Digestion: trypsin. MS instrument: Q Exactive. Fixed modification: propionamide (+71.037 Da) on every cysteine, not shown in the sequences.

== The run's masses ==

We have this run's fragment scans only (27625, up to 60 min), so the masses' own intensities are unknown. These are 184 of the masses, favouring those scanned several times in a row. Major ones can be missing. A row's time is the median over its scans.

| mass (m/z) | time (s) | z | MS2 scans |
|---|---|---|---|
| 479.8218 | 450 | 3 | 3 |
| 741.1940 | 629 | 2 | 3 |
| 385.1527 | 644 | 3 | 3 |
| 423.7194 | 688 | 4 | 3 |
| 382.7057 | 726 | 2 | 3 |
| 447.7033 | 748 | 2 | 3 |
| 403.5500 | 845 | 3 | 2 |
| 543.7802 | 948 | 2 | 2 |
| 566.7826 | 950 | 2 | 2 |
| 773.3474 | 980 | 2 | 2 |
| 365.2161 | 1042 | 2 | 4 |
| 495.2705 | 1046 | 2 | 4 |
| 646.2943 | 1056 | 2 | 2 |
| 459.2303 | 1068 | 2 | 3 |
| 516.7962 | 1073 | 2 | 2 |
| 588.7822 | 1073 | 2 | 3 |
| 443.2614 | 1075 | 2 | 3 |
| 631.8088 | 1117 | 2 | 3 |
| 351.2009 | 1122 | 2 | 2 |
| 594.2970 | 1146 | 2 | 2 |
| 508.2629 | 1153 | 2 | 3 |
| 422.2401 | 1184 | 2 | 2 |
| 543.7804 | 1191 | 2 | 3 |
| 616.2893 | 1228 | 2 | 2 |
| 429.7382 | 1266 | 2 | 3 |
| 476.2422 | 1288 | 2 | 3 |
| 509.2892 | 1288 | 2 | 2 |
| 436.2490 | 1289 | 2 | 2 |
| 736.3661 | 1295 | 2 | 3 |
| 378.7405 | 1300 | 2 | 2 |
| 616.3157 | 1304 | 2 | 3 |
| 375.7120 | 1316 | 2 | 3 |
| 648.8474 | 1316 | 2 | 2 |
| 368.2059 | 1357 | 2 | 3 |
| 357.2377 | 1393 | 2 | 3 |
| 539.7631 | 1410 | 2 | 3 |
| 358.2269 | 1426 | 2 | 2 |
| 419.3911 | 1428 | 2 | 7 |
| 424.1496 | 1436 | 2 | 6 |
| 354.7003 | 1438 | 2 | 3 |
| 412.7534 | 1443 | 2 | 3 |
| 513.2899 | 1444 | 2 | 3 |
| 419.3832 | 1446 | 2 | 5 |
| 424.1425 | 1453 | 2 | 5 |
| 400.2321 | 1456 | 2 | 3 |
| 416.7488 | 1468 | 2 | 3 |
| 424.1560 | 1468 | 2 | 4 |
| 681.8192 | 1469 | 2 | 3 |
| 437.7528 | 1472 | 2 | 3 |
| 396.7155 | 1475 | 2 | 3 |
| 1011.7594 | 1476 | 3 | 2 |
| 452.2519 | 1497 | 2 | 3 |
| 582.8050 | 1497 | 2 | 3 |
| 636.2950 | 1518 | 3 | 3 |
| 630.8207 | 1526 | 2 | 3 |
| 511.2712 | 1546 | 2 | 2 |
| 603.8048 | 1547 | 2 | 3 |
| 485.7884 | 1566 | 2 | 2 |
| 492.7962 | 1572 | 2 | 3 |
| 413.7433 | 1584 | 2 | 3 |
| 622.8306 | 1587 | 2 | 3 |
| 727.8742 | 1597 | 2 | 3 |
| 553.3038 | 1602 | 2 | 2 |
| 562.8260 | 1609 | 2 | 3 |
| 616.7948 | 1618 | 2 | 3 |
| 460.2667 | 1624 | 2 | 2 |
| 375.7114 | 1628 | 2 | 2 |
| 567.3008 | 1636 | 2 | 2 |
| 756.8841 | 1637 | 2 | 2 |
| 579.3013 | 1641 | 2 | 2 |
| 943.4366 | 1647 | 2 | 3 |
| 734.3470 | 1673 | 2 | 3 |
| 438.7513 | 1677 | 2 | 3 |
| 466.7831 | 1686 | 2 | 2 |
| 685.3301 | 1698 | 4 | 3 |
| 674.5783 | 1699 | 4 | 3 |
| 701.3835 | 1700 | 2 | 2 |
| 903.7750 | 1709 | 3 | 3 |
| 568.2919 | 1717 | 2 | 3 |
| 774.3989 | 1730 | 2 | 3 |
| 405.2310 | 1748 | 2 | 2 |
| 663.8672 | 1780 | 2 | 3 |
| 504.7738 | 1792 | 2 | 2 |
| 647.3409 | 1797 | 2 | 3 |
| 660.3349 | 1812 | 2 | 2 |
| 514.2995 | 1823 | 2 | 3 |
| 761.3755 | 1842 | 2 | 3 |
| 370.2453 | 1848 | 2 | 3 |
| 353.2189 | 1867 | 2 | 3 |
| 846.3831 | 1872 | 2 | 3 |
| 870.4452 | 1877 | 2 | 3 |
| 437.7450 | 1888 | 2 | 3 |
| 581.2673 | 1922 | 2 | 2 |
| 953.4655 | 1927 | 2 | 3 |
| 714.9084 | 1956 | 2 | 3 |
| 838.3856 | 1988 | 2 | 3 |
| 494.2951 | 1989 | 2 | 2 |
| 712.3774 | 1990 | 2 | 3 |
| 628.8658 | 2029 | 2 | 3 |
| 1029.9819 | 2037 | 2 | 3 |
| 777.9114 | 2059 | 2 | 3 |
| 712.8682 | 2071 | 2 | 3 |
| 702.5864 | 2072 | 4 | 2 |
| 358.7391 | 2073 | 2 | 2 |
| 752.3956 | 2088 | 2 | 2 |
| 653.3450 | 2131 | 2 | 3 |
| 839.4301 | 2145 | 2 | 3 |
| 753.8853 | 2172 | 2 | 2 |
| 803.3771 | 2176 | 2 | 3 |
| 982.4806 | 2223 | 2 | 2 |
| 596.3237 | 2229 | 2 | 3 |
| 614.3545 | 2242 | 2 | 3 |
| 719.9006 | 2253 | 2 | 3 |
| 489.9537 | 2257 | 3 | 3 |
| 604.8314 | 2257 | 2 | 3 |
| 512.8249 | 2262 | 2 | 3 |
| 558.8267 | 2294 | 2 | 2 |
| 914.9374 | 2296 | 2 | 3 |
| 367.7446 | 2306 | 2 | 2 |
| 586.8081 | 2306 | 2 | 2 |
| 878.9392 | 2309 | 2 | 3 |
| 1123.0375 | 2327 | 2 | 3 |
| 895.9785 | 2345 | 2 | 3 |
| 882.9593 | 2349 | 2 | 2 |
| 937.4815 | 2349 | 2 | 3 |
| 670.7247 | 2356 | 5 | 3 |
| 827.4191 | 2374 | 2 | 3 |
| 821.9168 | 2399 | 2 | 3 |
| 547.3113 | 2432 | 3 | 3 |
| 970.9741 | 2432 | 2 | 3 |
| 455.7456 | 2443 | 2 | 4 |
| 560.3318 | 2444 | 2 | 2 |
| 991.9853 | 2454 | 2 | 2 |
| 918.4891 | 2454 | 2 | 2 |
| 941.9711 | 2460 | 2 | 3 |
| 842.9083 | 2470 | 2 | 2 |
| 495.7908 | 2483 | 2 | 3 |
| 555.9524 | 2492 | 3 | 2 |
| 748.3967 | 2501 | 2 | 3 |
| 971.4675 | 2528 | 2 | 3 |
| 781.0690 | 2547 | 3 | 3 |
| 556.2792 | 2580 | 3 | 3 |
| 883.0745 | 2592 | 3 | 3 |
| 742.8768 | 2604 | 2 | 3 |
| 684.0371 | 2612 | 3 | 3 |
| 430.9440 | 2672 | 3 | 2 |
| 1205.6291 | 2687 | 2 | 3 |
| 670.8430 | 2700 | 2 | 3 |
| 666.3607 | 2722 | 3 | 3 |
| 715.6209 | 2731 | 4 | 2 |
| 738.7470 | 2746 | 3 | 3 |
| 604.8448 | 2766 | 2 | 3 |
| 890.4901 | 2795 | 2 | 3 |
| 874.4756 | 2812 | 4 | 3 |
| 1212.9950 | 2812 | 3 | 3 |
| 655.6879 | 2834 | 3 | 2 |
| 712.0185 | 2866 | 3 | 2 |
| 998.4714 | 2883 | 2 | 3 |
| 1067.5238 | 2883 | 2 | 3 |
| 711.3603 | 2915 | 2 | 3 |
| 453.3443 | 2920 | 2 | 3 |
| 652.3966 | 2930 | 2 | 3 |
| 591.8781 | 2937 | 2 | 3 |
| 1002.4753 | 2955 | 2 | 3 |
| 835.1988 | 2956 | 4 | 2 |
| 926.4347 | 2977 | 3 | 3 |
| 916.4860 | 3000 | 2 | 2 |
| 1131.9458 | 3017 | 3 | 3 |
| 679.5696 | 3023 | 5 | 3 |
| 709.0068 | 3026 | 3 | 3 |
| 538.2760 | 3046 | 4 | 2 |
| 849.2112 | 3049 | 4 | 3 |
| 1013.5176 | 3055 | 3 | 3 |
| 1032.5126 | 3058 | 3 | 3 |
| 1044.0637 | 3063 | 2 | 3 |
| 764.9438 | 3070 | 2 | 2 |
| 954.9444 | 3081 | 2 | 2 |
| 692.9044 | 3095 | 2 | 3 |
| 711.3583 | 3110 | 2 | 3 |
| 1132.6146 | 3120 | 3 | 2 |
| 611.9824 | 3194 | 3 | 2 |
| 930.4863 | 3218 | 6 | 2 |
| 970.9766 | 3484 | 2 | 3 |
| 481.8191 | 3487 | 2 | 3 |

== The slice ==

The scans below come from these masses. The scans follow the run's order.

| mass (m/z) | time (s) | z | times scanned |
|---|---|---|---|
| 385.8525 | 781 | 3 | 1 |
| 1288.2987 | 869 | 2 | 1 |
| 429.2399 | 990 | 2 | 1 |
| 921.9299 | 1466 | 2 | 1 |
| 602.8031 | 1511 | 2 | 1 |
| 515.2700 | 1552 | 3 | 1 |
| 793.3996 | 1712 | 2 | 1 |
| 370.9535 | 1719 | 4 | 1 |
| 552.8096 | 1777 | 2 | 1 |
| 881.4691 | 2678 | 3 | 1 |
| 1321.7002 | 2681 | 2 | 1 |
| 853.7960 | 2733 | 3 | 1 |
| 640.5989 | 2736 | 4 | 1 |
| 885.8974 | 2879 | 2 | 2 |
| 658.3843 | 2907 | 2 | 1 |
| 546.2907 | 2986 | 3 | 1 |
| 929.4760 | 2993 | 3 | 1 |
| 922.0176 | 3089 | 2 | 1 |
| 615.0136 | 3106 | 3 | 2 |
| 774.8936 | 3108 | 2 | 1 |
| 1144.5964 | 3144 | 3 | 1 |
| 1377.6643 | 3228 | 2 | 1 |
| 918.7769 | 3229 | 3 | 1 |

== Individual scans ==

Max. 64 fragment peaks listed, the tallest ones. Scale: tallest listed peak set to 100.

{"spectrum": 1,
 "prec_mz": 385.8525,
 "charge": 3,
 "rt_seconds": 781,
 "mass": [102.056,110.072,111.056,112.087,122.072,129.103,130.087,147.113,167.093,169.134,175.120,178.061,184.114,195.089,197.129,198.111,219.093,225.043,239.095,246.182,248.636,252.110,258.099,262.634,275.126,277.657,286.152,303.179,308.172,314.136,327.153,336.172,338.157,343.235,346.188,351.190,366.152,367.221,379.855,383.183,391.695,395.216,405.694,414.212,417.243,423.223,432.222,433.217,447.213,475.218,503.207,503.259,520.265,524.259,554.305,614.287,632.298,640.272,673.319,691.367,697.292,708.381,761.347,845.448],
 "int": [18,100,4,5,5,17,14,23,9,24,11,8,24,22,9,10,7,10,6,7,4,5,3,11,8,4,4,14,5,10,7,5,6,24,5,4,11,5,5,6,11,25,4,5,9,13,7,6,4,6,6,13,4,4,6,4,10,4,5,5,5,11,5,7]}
Fragment annotation:
- 175.120: y1 +R
- 303.179: y2 +Q
- 432.222: y3 +E
- 503.259: y4 +A
- 632.298: y5 +E
- 761.347: y6 +E
- 395.216: b3 +RTH
- 198.111: b3²⁺
- 524.259: b4 +E
- 262.634: b4²⁺
- 327.153: b5²⁺ +E
- 286.152: y2-NH3
- 414.212: y3-H2O
- 614.287: y5-H2O
- 367.221: a3
- 379.855: precursor-H2O³⁺
- 102.056: imm E
- 110.072: imm H
- 112.087: imm R-NH3
Candidate peptides:
#1 RTHEEAEQR 0.90
Probably mixed in: LGHHGGNHPVK/3 at m/z 384.87, with y1 147.113, y2 246.182, b3 308.172, y3 343.235, b7 673.319, y7 708.381

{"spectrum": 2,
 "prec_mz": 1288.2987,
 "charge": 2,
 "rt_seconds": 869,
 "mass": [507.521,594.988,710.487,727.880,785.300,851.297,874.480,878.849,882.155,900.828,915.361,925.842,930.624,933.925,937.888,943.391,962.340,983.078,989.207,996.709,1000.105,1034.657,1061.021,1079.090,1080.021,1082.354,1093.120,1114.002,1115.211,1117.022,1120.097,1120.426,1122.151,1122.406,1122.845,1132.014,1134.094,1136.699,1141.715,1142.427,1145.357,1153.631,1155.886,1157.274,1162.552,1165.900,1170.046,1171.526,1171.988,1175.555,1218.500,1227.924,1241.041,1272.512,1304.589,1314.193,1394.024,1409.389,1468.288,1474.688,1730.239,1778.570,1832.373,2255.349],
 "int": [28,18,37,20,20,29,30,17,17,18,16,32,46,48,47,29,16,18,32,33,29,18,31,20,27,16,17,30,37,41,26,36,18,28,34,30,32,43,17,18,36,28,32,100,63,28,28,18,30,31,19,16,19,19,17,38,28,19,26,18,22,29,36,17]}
Fragment annotation: nothing assigned
Candidate peptides: no confident match

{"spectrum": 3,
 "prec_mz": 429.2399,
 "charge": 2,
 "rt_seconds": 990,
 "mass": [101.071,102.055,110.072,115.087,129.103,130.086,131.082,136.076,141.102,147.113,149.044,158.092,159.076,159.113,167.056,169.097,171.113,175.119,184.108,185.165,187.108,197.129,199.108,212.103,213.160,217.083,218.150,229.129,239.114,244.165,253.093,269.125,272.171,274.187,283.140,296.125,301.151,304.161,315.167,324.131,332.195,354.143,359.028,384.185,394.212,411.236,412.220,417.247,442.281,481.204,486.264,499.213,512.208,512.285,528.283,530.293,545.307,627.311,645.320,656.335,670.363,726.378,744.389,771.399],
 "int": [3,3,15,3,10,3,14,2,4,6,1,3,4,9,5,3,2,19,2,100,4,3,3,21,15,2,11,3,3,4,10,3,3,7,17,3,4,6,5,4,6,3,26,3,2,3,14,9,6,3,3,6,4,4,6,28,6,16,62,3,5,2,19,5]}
Fragment annotation:
- 147.113: y1 +K
- 218.150: y2 +A
- 332.195: y3 +N
- 530.293: y5 +TP
- 645.320: y6 +D
- 744.389: y7 +V
- 213.160: b2 +IV
- 129.103: y1-H2O
- 130.086: y1-NH3
- 315.167: y3-NH3
- 411.236: y4-H2O
- 412.220: y4-NH3
- 512.285: y5-H2O
- 627.311: y6-H2O
- 726.378: y7-H2O
- 185.165: a2
- 171.113: internal TP-CO
- 184.108: internal PN-CO
- 199.108: internal TP
- 212.103: internal PN
- 217.083: internal DT
- 283.140: internal PNA
- 384.185: internal TPNA
Candidate peptides:
#1 IVDTPNAK 0.50
#2 LVDTPNAK 0.50
Leucine and isoleucine cannot be told apart here.

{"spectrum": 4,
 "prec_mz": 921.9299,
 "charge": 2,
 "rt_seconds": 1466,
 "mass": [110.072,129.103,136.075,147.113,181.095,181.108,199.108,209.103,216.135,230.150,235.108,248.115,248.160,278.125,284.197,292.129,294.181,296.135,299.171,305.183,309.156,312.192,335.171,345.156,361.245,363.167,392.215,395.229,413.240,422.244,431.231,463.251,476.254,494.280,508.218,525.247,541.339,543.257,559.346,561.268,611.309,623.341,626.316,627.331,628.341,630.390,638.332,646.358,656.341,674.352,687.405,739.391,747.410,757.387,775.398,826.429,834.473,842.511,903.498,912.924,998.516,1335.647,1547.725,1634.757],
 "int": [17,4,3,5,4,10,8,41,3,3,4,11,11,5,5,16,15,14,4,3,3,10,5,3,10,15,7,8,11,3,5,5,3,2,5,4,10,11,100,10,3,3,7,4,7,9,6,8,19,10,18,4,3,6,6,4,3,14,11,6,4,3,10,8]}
Fragment annotation:
- 147.113: y1 +K
- 248.160: y2 +T
- 305.183: y3 +G
- 392.215: y4 +S
- 463.251: y5 +A
- 626.316: y6 +Y
- 826.429: y8 +SL
- 998.516: y10 +TA
- 1335.647: y13 +SSY
- 1547.725: y15 +PD
- 1634.757: y16 +S
- 209.103: b2 +HA
- 296.135: b3 +S
- 508.218: b5 +PD
- 129.103: y1-H2O
- 230.150: y2-H2O
- 278.125: b3-H2O
- 181.108: a2
- 912.924: precursor-H2O²⁺
- 110.072: imm H
- 136.075: imm Y
Candidate peptides:
#1 HASPDSSYTASLYASGTK 0.99

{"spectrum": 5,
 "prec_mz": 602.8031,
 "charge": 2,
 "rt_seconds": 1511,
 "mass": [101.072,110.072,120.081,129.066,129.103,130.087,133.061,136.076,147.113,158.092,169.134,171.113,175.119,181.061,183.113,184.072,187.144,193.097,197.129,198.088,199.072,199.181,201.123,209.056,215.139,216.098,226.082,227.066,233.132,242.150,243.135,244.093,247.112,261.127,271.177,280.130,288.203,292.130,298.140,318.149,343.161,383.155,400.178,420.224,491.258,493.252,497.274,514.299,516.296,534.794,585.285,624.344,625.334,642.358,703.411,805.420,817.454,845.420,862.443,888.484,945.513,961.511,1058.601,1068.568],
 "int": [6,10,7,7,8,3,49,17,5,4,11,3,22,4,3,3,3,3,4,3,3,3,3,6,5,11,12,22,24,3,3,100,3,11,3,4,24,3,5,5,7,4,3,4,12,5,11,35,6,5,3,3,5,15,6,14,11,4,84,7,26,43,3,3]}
Fragment annotation:
- 175.119: y1 +R
- 288.203: y2 +L
- 514.299: y4 +PE
- 642.358: y5 +Q
- 805.420: y6 +Y
- 862.443: y7 +G
- 961.511: y8 +V
- 244.093: b2 +DQ
- 343.161: b3 +V
- 158.092: y1-NH3
- 271.177: y2-NH3
- 497.274: y4-NH3
- 624.344: y5-H2O
- 625.334: y5-NH3
- 845.420: y7-NH3
- 226.082: b2-H2O
- 227.066: b2-NH3
- 383.155: b4-NH3
- 216.098: a2
- 215.139: internal EL-CO
- 243.135: internal EL
- 292.130: internal YQ
- 101.072: imm Q
- 136.076: imm Y
Candidate peptides:
#1 DQVGYQPELR 0.99
Probably mixed in: M(+15.99)LGANVIATSGR/2 at m/z 603.32, with b2 261.127, b3 318.149, y5 491.258, y7 703.411, y8 817.454, y10 945.513, y11 1058.601

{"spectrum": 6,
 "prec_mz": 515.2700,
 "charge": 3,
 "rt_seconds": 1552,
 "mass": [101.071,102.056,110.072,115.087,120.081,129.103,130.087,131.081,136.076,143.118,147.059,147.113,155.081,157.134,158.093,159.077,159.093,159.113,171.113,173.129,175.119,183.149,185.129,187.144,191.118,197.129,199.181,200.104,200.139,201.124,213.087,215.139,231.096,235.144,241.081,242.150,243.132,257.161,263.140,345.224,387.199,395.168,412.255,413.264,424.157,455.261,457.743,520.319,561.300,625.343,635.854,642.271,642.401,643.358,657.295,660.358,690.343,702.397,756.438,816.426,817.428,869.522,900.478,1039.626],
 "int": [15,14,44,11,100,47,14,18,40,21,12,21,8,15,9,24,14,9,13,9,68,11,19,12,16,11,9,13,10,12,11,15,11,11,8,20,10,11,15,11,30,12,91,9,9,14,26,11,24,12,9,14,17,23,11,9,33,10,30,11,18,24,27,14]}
Fragment annotation:
- 175.119: y1 +R
- 387.199: y3 +PD
- 643.358: y5 +QK
- 756.438: y6 +L
- 869.522: y7 +L
- 1039.626: y9 +GL
- 520.319: y9²⁺
- 635.854: y11²⁺ +GC
- 159.077: b2 +TG
- 158.093: y1-NH3
- 625.343: y5-H2O
- 131.081: a2
- 101.071: imm Q
Candidate peptides:
#1 TGDGCGLLLQKPDR 0.99
Probably mixed in: FAGDHNPLESEAVR/3 at m/z 514.58, with y3 345.224, y5 561.300, y6 690.343, y8 900.478

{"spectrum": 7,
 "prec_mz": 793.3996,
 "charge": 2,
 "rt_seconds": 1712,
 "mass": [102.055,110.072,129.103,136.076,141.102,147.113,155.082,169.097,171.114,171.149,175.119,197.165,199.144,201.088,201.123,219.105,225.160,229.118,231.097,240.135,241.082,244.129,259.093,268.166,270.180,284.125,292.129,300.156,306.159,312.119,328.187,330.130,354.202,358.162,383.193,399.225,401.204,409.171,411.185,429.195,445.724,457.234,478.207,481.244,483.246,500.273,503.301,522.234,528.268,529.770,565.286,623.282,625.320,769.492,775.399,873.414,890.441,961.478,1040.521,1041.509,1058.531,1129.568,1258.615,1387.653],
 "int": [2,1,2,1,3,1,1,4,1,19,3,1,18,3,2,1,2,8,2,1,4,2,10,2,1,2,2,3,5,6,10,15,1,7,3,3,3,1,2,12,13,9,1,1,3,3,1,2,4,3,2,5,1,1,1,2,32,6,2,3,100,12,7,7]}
Fragment annotation:
- 175.119: y1 +R
- 306.159: y2 +M
- 522.234: y4 +SE
- 623.282: y5 +T
- 890.441: y8 +PGI
- 445.724: y8²⁺
- 961.478: y9 +A
- 481.244: y9²⁺
- 1058.531: y10 +P
- 529.770: y10²⁺
- 1129.568: y11 +A
- 565.286: y11²⁺
- 1258.615: y12 +E
- 1387.653: y13 +E
- 199.144: b2 +VV
- 328.187: b3 +E
- 457.234: b4 +E
- 528.268: b5 +A
- 625.320: b6 +P
- 873.414: y8-NH3
- 1040.521: y10-H2O
- 1041.509: y10-NH3
- 775.399: b8-H2O
- 171.149: a2
- 500.273: a5
- 141.102: internal AP-CO
- 155.082: internal PG
- 169.097: internal AP
- 171.114: internal GI
- 201.088: internal EA
- 201.123: internal VE-CO
- 229.118: internal VE
- 231.097: internal EE-CO
- 240.135: internal APA
- 241.082: internal EE-H2O
- 259.093: internal EE
- 268.166: internal PGI
- 312.119: internal EEA-H2O
- 330.130: internal EEA
- 358.162: internal VEE
- 102.055: imm E
Candidate peptides:
#1 VVEEAPAPGITSEMR 0.99

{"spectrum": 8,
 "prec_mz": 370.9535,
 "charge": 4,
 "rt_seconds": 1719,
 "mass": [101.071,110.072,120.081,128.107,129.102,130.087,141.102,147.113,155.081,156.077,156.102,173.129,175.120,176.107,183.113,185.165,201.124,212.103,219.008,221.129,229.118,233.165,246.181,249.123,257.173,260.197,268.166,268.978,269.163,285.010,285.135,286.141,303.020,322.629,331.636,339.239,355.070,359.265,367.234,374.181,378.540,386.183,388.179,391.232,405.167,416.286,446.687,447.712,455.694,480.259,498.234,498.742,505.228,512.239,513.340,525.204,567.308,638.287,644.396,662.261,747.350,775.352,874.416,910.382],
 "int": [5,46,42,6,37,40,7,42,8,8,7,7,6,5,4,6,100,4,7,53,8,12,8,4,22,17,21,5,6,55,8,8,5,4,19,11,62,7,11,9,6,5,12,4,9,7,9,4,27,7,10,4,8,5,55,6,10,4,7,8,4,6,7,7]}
Fragment annotation:
- 147.113: y1 +K
- 260.197: y2 +I
- 359.265: y3 +V
- 644.396: y6 +GDI
- 391.232: y7²⁺ +H
- 567.308: y10²⁺ +HTN
- 378.540: y10³⁺
- 201.124: b2 +VT
- 447.712: b8²⁺
- 505.228: b9²⁺ +D
- 129.102: y1-H2O
- 130.087: y1-NH3
- 183.113: b2-H2O
- 173.129: a2
- 286.141: internal GDI
- 386.183: internal TFH
- 110.072: imm H
- 120.081: imm F
Candidate peptides:
#1 VTFHTNHGDIVIK 0.99

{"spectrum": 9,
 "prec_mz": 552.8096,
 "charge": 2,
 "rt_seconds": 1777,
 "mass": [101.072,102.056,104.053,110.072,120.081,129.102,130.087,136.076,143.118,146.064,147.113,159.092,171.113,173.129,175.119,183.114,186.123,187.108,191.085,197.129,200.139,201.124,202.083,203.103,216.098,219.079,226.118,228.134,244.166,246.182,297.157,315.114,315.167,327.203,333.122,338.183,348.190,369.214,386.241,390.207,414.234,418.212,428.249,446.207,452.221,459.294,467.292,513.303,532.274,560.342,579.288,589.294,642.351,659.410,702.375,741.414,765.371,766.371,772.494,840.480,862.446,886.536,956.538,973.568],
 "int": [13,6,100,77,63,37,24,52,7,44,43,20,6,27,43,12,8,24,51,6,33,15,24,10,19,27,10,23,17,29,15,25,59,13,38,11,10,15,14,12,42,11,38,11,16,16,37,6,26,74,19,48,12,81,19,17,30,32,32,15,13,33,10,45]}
Fragment annotation:
- 147.113: y1 +K
- 246.182: y2 +V
- 459.294: y4 +NV
- 560.342: y5 +T
- 659.410: y6 +V
- 772.494: y7 +L
- 886.536: y8 +N
- 973.568: y9 +S
- 219.079: b2 +MS
- 333.122: b3 +N
- 446.207: b4 +L
- 129.102: y1-H2O
- 130.087: y1-NH3
- 956.538: y9-NH3
- 315.114: b3-H2O
- 191.085: a2
- 418.212: a4
- 297.157: internal SNL-H2O
- 315.167: internal SNL
- 327.203: internal NLV
- 414.234: internal SNLV
- 428.249: internal NLVT
- 104.053: imm M
Candidate peptides:
#1 MSNLVTNVVK 0.99

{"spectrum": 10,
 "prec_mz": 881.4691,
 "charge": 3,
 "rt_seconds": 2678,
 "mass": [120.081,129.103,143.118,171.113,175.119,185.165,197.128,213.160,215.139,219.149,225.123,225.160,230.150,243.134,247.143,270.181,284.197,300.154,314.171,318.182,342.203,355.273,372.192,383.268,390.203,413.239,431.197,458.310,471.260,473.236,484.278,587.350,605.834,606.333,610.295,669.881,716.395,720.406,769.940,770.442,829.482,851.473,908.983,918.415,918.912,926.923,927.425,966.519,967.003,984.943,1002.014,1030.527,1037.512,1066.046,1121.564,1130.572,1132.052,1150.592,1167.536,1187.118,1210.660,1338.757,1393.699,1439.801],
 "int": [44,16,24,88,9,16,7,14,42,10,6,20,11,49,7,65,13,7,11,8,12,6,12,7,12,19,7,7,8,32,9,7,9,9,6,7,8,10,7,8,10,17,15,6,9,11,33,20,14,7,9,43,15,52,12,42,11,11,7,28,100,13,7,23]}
Fragment annotation:
- 175.119: y1 +R
- 458.310: y4 +VIA
- 587.350: y5 +E
- 716.395: y6 +E
- 829.482: y7 +L
- 1210.660: y10 +PFH
- 605.834: y10²⁺
- 1338.757: y11 +K
- 669.881: y11²⁺
- 1439.801: y12 +T
- 720.406: y12²⁺
- 769.940: y13²⁺ +V
- 851.473: y14²⁺ +Y
- 908.983: y15²⁺ +D
- 1002.014: y17²⁺ +AD
- 1030.527: y18²⁺ +G
- 1066.046: y19²⁺ +A
- 1130.572: y20²⁺ +E
- 1187.118: y21²⁺ +L
- 171.113: b2 +VA
- 270.181: b3 +V
- 383.268: b4 +L
- 1121.564: y20-H2O²⁺
- 143.118: a2
- 355.273: a4
- 185.165: internal VL-CO
- 213.160: internal VL
- 215.139: internal LE-CO
- 225.123: internal LE-H2O
- 230.150: internal TK
- 243.134: internal LE
- 284.197: internal AVL
- 314.171: internal LEA
- 342.203: internal VLE
- 413.239: internal AVLE
- 120.081: imm F
- 606.333: y10²⁺ 13C
- 770.442: y13²⁺ 13C
Candidate peptides:
#1 VAVLEAGADDYVTKPFHLEEVIAR 0.99

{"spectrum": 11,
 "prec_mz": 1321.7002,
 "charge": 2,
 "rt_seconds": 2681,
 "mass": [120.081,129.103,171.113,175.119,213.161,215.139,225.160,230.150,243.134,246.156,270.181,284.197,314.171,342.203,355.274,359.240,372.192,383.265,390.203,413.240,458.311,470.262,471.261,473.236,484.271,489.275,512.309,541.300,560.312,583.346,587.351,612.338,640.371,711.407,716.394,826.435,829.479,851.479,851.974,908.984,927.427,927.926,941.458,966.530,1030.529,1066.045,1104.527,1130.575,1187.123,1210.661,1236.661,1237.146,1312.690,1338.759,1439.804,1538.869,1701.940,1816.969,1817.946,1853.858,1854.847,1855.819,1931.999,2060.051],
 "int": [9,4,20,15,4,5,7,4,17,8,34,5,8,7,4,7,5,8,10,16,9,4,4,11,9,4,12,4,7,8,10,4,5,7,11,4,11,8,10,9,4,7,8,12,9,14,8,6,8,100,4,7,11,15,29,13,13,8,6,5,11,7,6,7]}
Same neutral mass as scan 10, at another charge and at about the same time. The peaks in common include that scan's y11, y12, y14²⁺, y15²⁺, y18²⁺, y19²⁺, y20²⁺ and y21²⁺.
Fragment annotation:
- 175.119: y1 +R
- 246.156: y2 +A
- 359.240: y3 +I
- 458.311: y4 +V
- 587.351: y5 +E
- 716.394: y6 +E
- 829.479: y7 +L
- 966.530: y8 +H
- 1210.661: y10 +PF
- 1338.759: y11 +K
- 1439.804: y12 +T
- 1538.869: y13 +V
- 1701.940: y14 +Y
- 851.479: y14²⁺
- 1816.969: y15 +D
- 908.984: y15²⁺
- 1931.999: y16 +D
- 2060.051: y18 +GA
- 1030.529: y18²⁺
- 1066.045: y19²⁺ +A
- 1130.575: y20²⁺ +E
- 1187.123: y21²⁺ +L
- 1236.661: y22²⁺ +V
- 171.113: b2 +VA
- 270.181: b3 +V
- 383.265: b4 +L
- 512.309: b5 +E
- 583.346: b6 +A
- 640.371: b7 +G
- 711.407: b8 +A
- 826.435: b9 +D
- 941.458: b10 +D
- 1104.527: b11 +Y
- 355.274: a4
- 1312.690: precursor-H2O²⁺
- 213.161: internal VL
- 230.150: internal TK
- 284.197: internal AVL
- 314.171: internal LEA
- 342.203: internal VLE
- 413.240: internal AVLE
- 120.081: imm F
- 851.974: y14²⁺ 13C
Candidate peptides:
#1 VAVLEAGADDYVTKPFHLEEVIAR 0.99
Probably mixed in: ELFVALNPGFEQQWNQQHPNDK/2 at m/z 1320.14, with b2 243.134, b3 390.203, y4 473.236, b4 489.275, b5 560.312

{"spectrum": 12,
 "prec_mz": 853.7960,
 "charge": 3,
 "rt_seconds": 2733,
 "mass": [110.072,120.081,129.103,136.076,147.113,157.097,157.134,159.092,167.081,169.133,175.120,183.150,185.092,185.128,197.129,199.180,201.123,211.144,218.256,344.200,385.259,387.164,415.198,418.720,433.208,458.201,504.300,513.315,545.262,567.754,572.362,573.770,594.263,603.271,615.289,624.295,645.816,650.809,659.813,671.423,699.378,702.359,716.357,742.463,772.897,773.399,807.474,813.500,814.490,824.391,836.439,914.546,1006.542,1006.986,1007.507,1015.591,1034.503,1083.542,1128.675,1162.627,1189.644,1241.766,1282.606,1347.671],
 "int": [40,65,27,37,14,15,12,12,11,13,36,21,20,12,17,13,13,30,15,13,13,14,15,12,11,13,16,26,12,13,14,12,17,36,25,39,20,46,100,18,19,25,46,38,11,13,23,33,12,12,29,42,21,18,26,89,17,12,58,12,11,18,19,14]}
Fragment annotation:
- 175.120: y1 +R
- 671.423: y6
- 742.463: y7 +A
- 813.500: y8 +A
- 914.546: y9 +T
- 1015.591: y10 +T
- 1128.675: y11 +I
- 1241.766: y12 +I
- 211.144: b2 +IP
- 824.391: b7
- 545.262: b9²⁺ +QH
- 573.770: b10²⁺ +G
- 624.295: b11²⁺ +T
- 659.813: b12²⁺ +A
- 716.357: b13²⁺ +I
- 772.897: b14²⁺ +I
- 615.289: b11-H2O²⁺
- 650.809: b12-H2O²⁺
- 183.150: a2
- 157.134: internal AI-CO
- 169.133: internal PV-CO
- 185.128: internal AI
- 197.129: internal PV
- 344.200: internal PVF
- 110.072: imm H
- 120.081: imm F
- 773.399: b14²⁺ 13C
Candidate peptides:
#1 IPVFHDDQHGTAIITTAAVLNGLR 0.99

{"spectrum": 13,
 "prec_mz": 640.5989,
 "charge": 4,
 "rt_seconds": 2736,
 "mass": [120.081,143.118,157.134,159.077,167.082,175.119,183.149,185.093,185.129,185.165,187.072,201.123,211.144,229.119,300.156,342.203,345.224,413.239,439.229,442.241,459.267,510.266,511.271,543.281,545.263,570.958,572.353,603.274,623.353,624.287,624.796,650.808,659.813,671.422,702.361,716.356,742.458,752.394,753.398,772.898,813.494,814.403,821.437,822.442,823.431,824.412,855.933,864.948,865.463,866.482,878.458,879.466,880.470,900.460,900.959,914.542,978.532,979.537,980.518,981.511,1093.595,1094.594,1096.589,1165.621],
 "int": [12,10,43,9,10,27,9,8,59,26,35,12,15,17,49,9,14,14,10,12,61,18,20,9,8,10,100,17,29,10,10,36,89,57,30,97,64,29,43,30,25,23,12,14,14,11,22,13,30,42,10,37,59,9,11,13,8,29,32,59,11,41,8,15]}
Same neutral mass as scan 12, at another charge and at about the same time. Shared peaks include that scan's b12²⁺, b13²⁺, b14²⁺, y1, y6, y7, y8 and y9.
Fragment annotation:
- 175.119: y1 +R
- 345.224: y3 +GL
- 459.267: y4 +N
- 572.353: y5 +L
- 671.422: y6 +V
- 742.458: y7 +A
- 813.494: y8 +A
- 914.542: y9 +T
- 211.144: b2 +IP
- 545.263: b9²⁺
- 659.813: b12²⁺ +GTA
- 716.356: b13²⁺ +I
- 772.898: b14²⁺ +I
- 442.241: y4-NH3
- 650.808: b12-H2O²⁺
- 864.948: b16-H2O²⁺
- 900.460: b17-H2O²⁺
- 900.959: b17-NH3²⁺
- 183.149: a2
- 159.077: internal GT
- 120.081: imm F
Candidate peptides:
#1 IPVFHDDQHGTAIITTAAVLNGLR 0.99
Probably mixed in: LALDLEIATYR/2 at m/z 639.36, with b2 185.129, b4 413.239, y3 439.229, y4 510.266, y5 623.353, y6 752.394, y9 1093.595

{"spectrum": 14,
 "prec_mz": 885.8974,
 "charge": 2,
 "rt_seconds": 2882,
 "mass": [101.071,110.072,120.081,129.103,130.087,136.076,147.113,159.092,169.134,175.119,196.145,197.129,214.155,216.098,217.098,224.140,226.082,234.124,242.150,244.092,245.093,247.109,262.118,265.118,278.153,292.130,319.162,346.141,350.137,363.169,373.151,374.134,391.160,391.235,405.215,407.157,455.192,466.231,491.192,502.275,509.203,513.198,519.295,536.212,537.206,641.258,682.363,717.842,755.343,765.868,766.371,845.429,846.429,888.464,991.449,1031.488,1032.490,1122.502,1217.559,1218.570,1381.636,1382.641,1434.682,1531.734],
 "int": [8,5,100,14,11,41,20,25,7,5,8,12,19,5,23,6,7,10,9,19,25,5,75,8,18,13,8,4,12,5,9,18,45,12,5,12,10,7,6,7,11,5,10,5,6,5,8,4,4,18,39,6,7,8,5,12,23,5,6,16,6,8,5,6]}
Fragment annotation:
- 147.113: y1 +K
- 278.153: y2 +M
- 391.235: y3 +I
- 519.295: y4 +Q
- 682.363: y5 +Y
- 845.429: y6 +Y
- 1031.488: y8 +GE
- 1217.559: y9 +W
- 755.343: y11²⁺ +EY
- 262.118: b2 +FN
- 391.160: b3 +E
- 129.103: y1-H2O
- 130.087: y1-NH3
- 502.275: y4-NH3
- 245.093: b2-NH3
- 373.151: b3-H2O
- 374.134: b3-NH3
- 536.212: b4-H2O
- 234.124: a2
- 363.169: a3
- 214.155: internal QI-CO
- 216.098: internal NE-CO
- 226.082: internal NE-H2O
- 242.150: internal QI
- 244.092: internal NE
- 292.130: internal YQ
- 350.137: internal GEY
- 405.215: internal YQI
- 407.157: internal NEY
- 455.192: internal YYQ
- 513.198: internal GEYY
- 101.071: imm Q
- 120.081: imm F
- 136.076: imm Y
- 159.092: imm W
Candidate peptides:
#1 FNEYWGEYYQIMK 0.99

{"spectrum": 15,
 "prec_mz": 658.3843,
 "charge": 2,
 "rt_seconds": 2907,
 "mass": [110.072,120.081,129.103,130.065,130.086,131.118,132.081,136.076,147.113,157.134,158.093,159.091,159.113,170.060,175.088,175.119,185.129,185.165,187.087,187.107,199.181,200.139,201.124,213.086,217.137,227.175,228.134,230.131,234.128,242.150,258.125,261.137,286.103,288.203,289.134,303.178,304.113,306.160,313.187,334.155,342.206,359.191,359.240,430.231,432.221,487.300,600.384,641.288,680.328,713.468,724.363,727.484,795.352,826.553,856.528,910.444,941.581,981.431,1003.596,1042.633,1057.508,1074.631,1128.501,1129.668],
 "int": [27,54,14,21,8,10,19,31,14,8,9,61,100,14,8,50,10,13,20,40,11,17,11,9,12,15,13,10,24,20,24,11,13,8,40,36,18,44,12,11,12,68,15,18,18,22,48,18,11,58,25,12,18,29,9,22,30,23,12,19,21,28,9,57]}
Fragment annotation:
- 175.119: y1 +R
- 288.203: y2 +L
- 359.240: y3 +A
- 487.300: y4 +Q
- 600.384: y5 +L
- 713.468: y6 +I
- 826.553: y7 +I
- 941.581: y8 +D
- 1042.633: y9 +T
- 1129.668: y10 +S
- 187.107: b2 +SV
- 158.093: y1-NH3
- 159.113: a2
- 286.103: internal STD-H2O
- 304.113: internal STD
- 313.187: internal LQA
- 342.206: internal DII
Candidate peptides:
#1 SVSTDIILQALR 0.99

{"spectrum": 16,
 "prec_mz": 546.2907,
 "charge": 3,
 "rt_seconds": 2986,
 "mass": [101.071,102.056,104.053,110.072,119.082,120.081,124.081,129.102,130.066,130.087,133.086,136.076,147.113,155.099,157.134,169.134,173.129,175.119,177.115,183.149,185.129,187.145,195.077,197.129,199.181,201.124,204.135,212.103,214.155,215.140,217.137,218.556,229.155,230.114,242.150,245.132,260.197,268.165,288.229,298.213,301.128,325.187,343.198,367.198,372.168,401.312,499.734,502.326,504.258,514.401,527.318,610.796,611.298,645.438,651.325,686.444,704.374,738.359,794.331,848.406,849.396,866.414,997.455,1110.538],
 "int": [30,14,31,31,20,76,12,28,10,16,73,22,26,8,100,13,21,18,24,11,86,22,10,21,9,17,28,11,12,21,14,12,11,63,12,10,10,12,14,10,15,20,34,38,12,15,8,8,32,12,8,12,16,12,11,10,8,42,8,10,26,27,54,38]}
Fragment annotation:
- 147.113: y1 +K
- 204.135: y2 +G
- 367.198: y3 +Y
- 504.258: y4 +H
- 651.325: y5 +F
- 738.359: y6 +S
- 866.414: y7 +Q
- 997.455: y8 +M
- 1110.538: y9 +L
- 185.129: b2 +LA
- 298.213: b3 +L
- 527.318: b5 +TQ
- 129.102: y1-H2O
- 130.087: y1-NH3
- 848.406: y7-H2O
- 849.396: y7-NH3
- 610.796: y10-H2O²⁺
- 157.134: a2
- 187.145: internal LT-CO
- 197.129: internal LT-H2O
- 212.103: internal TQ-H2O
- 214.155: internal QL-CO
- 215.140: internal LT
- 217.137: internal LM-CO
- 230.114: internal TQ
- 242.150: internal QL
- 245.132: internal LM
- 301.128: internal HY
- 325.187: internal LTQ-H2O
- 343.198: internal LTQ
- 372.168: internal SFH
- 101.071: imm Q
- 104.053: imm M
- 110.072: imm H
- 120.081: imm F
- 136.076: imm Y
- 611.298: y10-H2O²⁺ 13C
Candidate peptides:
#1 LALTQLMQSFHYGK 0.99

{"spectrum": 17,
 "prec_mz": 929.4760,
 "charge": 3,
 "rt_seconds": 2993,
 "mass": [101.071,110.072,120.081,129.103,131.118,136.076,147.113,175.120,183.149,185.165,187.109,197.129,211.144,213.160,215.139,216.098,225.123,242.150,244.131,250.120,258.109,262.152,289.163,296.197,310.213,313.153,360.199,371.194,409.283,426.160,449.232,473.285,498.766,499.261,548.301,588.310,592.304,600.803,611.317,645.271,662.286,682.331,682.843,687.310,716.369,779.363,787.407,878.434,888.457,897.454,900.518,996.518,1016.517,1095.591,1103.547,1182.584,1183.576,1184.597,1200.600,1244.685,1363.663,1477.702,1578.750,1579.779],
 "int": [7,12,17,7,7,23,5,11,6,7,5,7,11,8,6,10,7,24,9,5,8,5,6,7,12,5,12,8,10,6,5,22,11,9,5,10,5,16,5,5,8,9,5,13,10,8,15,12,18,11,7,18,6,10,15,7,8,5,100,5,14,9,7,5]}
Fragment annotation:
- 175.120: y1 +R
- 289.163: y2 +N
- 360.199: y3 +A
- 473.285: y4 +L
- 588.310: y5 +D
- 716.369: y6 +Q
- 787.407: y7 +A
- 888.457: y8 +T
- 1016.517: y9 +Q
- 1103.547: y10 +S
- 1200.600: y11 +P
- 600.803: y11²⁺
- 1363.663: y12 +Y
- 682.331: y12²⁺
- 1477.702: y13 +N
- 1578.750: y14 +T
- 242.150: b2 +IQ
- 371.194: b3 +E
- 687.310: b6 +QGM
- 897.454: b8 +PL
- 996.518: b9 +V
- 1095.591: b10 +V
- 1182.584: y11-H2O
- 1183.576: y11-NH3
- 225.123: b2-NH3
- 183.149: internal PL-CO
- 185.165: internal LV-CO
- 197.129: internal LT-H2O
- 211.144: internal PL
- 213.160: internal LV
- 215.139: internal LT
- 216.098: internal TN
- 258.109: internal QE
- 310.213: internal PLV
- 313.153: internal PSQ
- 409.283: internal PLVV
- 101.071: imm Q
- 136.076: imm Y
Candidate peptides:
#1 IQEQGMPLVVLTNYPSQTAQDLANR 0.99

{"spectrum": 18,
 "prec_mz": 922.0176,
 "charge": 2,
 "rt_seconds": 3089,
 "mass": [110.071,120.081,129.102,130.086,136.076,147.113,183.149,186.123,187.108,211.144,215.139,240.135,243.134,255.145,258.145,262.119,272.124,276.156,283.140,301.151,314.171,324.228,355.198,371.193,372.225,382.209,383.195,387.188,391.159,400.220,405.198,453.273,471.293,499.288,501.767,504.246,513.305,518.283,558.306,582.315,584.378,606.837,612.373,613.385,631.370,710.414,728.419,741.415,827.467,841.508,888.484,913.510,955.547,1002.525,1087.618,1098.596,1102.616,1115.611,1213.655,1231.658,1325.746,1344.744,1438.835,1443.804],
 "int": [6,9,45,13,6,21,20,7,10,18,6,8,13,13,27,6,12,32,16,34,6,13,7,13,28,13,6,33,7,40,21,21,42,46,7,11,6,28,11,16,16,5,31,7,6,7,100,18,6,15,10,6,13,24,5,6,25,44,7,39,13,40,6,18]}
Fragment annotation:
- 147.113: y1 +K
- 276.156: y2 +E
- 405.198: y3 +E
- 518.283: y4 +L
- 631.370: y5 +L
- 728.419: y6 +P
- 841.508: y7 +L
- 955.547: y8 +N
- 1102.616: y9 +F
- 1231.658: y10 +E
- 1344.744: y11 +I
- 1443.804: y12 +V
- 186.123: b2 +KG
- 301.151: b3 +D
- 400.220: b4 +V
- 499.288: b5 +V
- 612.373: b6 +I
- 741.415: b7 +E
- 888.484: b8 +F
- 1002.525: b9 +N
- 501.767: b9²⁺
- 1115.611: b10 +L
- 558.306: b10²⁺
- 606.837: b11²⁺ +P
- 1325.746: b12 +L
- 1438.835: b13 +L
- 129.102: y1-H2O
- 130.086: y1-NH3
- 258.145: y2-H2O
- 387.188: y3-H2O
- 710.414: y6-H2O
- 1213.655: y10-H2O
- 283.140: b3-H2O
- 382.209: b4-H2O
- 383.195: b4-NH3
- 372.225: a4
- 471.293: a5
- 584.378: a6
- 1087.618: a10
- 913.510: precursor-NH3²⁺
- 183.149: internal LP-CO
- 211.144: internal LP
- 215.139: internal IE-CO
- 243.134: internal IE
- 262.119: internal FN
- 272.124: internal GDV
- 314.171: internal DVV
- 324.228: internal LPL
- 371.193: internal GDVV
- 391.159: internal EFN
- 453.273: internal PLLE
- 504.246: internal IEFN
- 582.315: internal PLLEE
- 120.081: imm F
Candidate peptides:
#1 KGDVVIEFNLPLLEEK 0.99

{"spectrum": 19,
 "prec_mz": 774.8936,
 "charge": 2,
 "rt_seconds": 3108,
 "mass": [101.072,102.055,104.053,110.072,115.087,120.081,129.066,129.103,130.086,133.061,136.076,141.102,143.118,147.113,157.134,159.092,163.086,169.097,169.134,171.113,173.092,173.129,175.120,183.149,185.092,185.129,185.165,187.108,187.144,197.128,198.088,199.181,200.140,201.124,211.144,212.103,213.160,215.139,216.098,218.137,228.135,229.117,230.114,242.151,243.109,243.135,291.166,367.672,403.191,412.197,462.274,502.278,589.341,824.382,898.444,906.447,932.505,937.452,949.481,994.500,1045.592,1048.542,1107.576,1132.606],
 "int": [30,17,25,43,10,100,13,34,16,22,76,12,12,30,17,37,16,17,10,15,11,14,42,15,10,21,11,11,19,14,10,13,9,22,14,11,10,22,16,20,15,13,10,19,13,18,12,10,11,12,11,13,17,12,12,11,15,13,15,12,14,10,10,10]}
Fragment annotation:
- 147.113: y1 +K
- 462.274: y4 +MAI
- 932.505: y8
- 1045.592: y9 +L
- 129.066: b2 +AG
- 243.109: b3 +N
- 129.103: y1-H2O
- 130.086: y1-NH3
- 101.072: a2
- 102.055: imm E
- 104.053: imm M
Candidate peptides:
#1 AGNCSLEEVIMAIK 0.99

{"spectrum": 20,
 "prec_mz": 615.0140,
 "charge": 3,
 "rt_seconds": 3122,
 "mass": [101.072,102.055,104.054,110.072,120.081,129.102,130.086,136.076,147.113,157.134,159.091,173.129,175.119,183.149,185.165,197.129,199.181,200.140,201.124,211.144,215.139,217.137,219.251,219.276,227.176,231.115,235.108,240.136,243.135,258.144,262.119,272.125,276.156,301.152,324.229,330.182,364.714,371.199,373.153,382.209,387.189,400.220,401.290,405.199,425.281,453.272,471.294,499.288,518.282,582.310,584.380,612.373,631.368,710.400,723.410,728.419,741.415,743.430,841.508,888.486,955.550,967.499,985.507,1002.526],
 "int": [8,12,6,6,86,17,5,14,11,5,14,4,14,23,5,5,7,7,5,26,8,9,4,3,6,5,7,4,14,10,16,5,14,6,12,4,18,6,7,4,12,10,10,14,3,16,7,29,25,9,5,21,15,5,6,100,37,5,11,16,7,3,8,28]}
Same neutral mass as scan 18, in a different charge state. Shared peaks include scan 18's y1, y2, y3, y4, y5, y6, y7 and y8.
Fragment annotation:
- 147.113: y1 +K
- 276.156: y2 +E
- 405.199: y3 +E
- 518.282: y4 +L
- 631.368: y5 +L
- 728.419: y6 +P
- 364.714: y6²⁺
- 841.508: y7 +L
- 955.550: y8 +N
- 301.152: b3 +KGD
- 400.220: b4 +V
- 499.288: b5 +V
- 612.373: b6 +I
- 741.415: b7 +E
- 888.486: b8 +F
- 1002.526: b9 +N
- 129.102: y1-H2O
- 130.086: y1-NH3
- 258.144: y2-H2O
- 387.189: y3-H2O
- 382.209: b4-H2O
- 723.410: b7-H2O
- 985.507: b9-NH3
- 471.294: a5
- 584.380: a6
- 183.149: internal LP-CO
- 199.181: internal LL-CO
- 211.144: internal LP
- 215.139: internal IE-CO
- 227.176: internal LL
- 243.135: internal IE
- 262.119: internal FN
- 272.125: internal GDV
- 324.229: internal LPL
- 453.272: internal PLLE
- 102.055: imm E
- 120.081: imm F
Candidate peptides:
#1 KGDVVIEFNLPLLEEK 0.99

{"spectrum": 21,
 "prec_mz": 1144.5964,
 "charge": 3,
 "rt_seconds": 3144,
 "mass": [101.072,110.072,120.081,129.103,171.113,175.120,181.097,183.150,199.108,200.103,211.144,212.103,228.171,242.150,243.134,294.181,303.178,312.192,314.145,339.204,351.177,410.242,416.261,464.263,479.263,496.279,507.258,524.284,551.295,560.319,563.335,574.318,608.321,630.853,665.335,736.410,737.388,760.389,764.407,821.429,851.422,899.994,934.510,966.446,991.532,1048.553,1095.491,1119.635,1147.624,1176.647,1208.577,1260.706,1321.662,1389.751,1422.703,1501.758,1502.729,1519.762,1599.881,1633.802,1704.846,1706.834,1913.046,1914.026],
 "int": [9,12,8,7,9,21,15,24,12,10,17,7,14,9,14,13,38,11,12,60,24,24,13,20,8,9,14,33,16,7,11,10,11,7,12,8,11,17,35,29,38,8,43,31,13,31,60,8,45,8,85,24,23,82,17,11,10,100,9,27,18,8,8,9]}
Fragment annotation:
- 175.120: y1 +R
- 303.178: y3 +GA
- 416.261: y4 +I
- 563.335: y5 +F
- 737.388: y6 +C
- 851.422: y7 +N
- 966.446: y8 +D
- 1095.491: y9 +E
- 1208.577: y10 +I
- 1321.662: y11 +I
- 1422.703: y12 +T
- 1519.762: y13 +P
- 760.389: y13²⁺
- 1633.802: y14 +N
- 1704.846: y15 +A
- 351.177: b3 +NVH
- 464.263: b4 +L
- 551.295: b5 +S
- 608.321: b6 +G
- 665.335: b7 +G
- 764.407: b8 +V
- 821.429: b9 +G
- 934.510: b10 +I
- 991.532: b11 +G
- 1048.553: b12 +G
- 1147.624: b13 +V
- 574.318: b13²⁺
- 1260.706: b14 +L
- 630.853: b14²⁺
- 1389.751: b15 +E
- 1599.881: b17 +PL
- 899.994: b19²⁺ +QA
- 1913.046: b20 +N
- 1501.758: y13-H2O
- 1502.729: y13-NH3
- 736.410: a8
- 1119.635: a13
- 171.113: internal GI
- 181.097: internal PT-H2O
- 183.150: internal PL-CO
- 199.108: internal PT
- 200.103: internal QA
- 211.144: internal PL
- 212.103: internal NP
- 242.150: internal LQ
- 243.134: internal LE
- 294.181: internal PTI-H2O
- 312.192: internal PTI
- 314.145: internal QAN
- 339.204: internal PLQ
- 410.242: internal PLQA
- 524.284: internal PLQAN
- 101.072: imm Q
- 110.072: imm H
- 120.081: imm F
Candidate peptides:
#1 NVHLSGGVGIGGVLEPLQANPTIIEDNCFIGAR 0.99

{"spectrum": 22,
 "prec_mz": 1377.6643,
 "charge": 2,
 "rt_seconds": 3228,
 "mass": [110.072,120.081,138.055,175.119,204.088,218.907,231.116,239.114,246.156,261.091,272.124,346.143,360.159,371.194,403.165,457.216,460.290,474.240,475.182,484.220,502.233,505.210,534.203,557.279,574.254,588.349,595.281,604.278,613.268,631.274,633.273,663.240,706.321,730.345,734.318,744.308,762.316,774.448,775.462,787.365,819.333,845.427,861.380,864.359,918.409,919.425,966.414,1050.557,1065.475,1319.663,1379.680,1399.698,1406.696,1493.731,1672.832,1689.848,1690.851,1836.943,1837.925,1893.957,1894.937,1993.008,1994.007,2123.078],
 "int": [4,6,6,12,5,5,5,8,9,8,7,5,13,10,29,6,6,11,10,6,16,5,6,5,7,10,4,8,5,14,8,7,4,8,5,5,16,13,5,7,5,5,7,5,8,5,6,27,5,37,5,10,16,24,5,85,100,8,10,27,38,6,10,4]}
Fragment annotation:
- 175.119: y1 +R
- 246.156: y2 +A
- 460.290: y4 +TI
- 588.349: y5 +Q
- 774.448: y7 +SV
- 1050.557: y9 +FE
- 1319.663: y12 +PGD
- 1406.696: y13 +S
- 1493.731: y14 +S
- 1689.848: y16 +PV
- 845.427: y16²⁺
- 1893.957: y18 +GF
- 1993.008: y19 +V
- 403.165: b4
- 502.233: b5 +V
- 633.273: b6 +M
- 762.316: b7 +E
- 861.380: b8 +V
- 918.409: b9 +G
- 1065.475: b10 +F
- 1672.832: y16-NH3
- 484.220: b5-H2O
- 744.308: b7-H2O
- 474.240: a5
- 734.318: a7
- 231.116: internal VM
- 261.091: internal ME
- 272.124: internal GVD
- 346.143: internal DVM
- 360.159: internal VME
- 371.194: internal GVDV
- 120.081: imm F
- 1690.851: y16 13C
- 1994.007: y19 13C
Candidate peptides:
#1 MGVDVMEVGFPVSSPGDFESVQTIAR 0.99

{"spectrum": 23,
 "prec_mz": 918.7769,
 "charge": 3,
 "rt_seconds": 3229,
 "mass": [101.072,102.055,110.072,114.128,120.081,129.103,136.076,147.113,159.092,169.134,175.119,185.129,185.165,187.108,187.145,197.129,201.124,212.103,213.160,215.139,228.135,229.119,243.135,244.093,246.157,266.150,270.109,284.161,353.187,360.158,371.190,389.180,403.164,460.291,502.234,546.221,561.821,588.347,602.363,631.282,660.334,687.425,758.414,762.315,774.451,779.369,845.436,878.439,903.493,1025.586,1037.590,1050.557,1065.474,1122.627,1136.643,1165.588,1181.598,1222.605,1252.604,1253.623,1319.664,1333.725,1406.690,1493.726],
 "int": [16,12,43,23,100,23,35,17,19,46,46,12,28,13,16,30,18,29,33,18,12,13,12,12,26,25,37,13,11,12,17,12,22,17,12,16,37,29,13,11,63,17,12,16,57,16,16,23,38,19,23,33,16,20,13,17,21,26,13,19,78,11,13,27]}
The same neutral mass as scan 22, at another charge and at about the same time. Shared peaks include scan 22's y4, y5, y7, y9, y12, y13, y14 and y16²⁺.
Fragment annotation:
- 175.119: y1 +R
- 246.157: y2 +A
- 460.291: y4 +TI
- 588.347: y5 +Q
- 687.425: y6 +V
- 774.451: y7 +S
- 903.493: y8 +E
- 1050.557: y9 +F
- 1165.588: y10 +D
- 1222.605: y11 +G
- 1319.664: y12 +P
- 660.334: y12²⁺
- 1406.690: y13 +S
- 1493.726: y14 +S
- 845.436: y16²⁺ +PV
- 403.164: b4
- 502.234: b5 +V
- 762.315: b7 +ME
- 1065.474: b10 +VGF
- 169.134: internal PV-CO
- 185.129: internal IA
- 187.108: internal VS
- 187.145: internal TI-CO
- 197.129: internal PV
- 201.124: internal EV-CO
- 215.139: internal TI
- 228.135: internal VQ
- 229.119: internal EV
- 266.150: internal PVS-H2O
- 270.109: internal PGD
- 284.161: internal PVS
- 360.158: internal VME
- 371.190: internal GVDV
- 546.221: internal PGDFE
- 101.072: imm Q
- 102.055: imm E
- 120.081: imm F
Candidate peptides:
#1 MGVDVMEVGFPVSSPGDFESVQTIAR 0.99

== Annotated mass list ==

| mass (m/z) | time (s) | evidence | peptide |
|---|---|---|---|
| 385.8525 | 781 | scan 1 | RTHEEAEQR |
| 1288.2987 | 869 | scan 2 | unassigned |
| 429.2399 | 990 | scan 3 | IVDTPNAK (I or L uncertain) |
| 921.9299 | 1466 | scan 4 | HASPDSSYTASLYASGTK |
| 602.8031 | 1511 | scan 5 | DQVGYQPELR |
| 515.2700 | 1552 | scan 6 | TGDGCGLLLQKPDR |
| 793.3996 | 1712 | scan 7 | VVEEAPAPGITSEMR |
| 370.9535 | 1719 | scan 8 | VTFHTNHGDIVIK |
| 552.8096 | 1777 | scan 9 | MSNLVTNVVK |
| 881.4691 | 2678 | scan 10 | VAVLEAGADDYVTKPFHLEEVIAR |
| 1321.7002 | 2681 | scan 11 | VAVLEAGADDYVTKPFHLEEVIAR |
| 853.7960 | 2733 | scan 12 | IPVFHDDQHGTAIITTAAVLNGLR |
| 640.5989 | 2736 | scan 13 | IPVFHDDQHGTAIITTAAVLNGLR |
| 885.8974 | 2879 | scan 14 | FNEYWGEYYQIMK |
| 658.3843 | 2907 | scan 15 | SVSTDIILQALR |
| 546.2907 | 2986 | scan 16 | LALTQLMQSFHYGK |
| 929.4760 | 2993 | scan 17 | IQEQGMPLVVLTNYPSQTAQDLANR |
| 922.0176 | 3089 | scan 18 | KGDVVIEFNLPLLEEK |
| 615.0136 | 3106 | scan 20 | KGDVVIEFNLPLLEEK |
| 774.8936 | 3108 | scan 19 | AGNCSLEEVIMAIK |
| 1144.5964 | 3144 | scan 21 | NVHLSGGVGIGGVLEPLQANPTIIEDNCFIGAR |
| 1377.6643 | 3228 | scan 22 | MGVDVMEVGFPVSSPGDFESVQTIAR |
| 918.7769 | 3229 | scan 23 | MGVDVMEVGFPVSSPGDFESVQTIAR |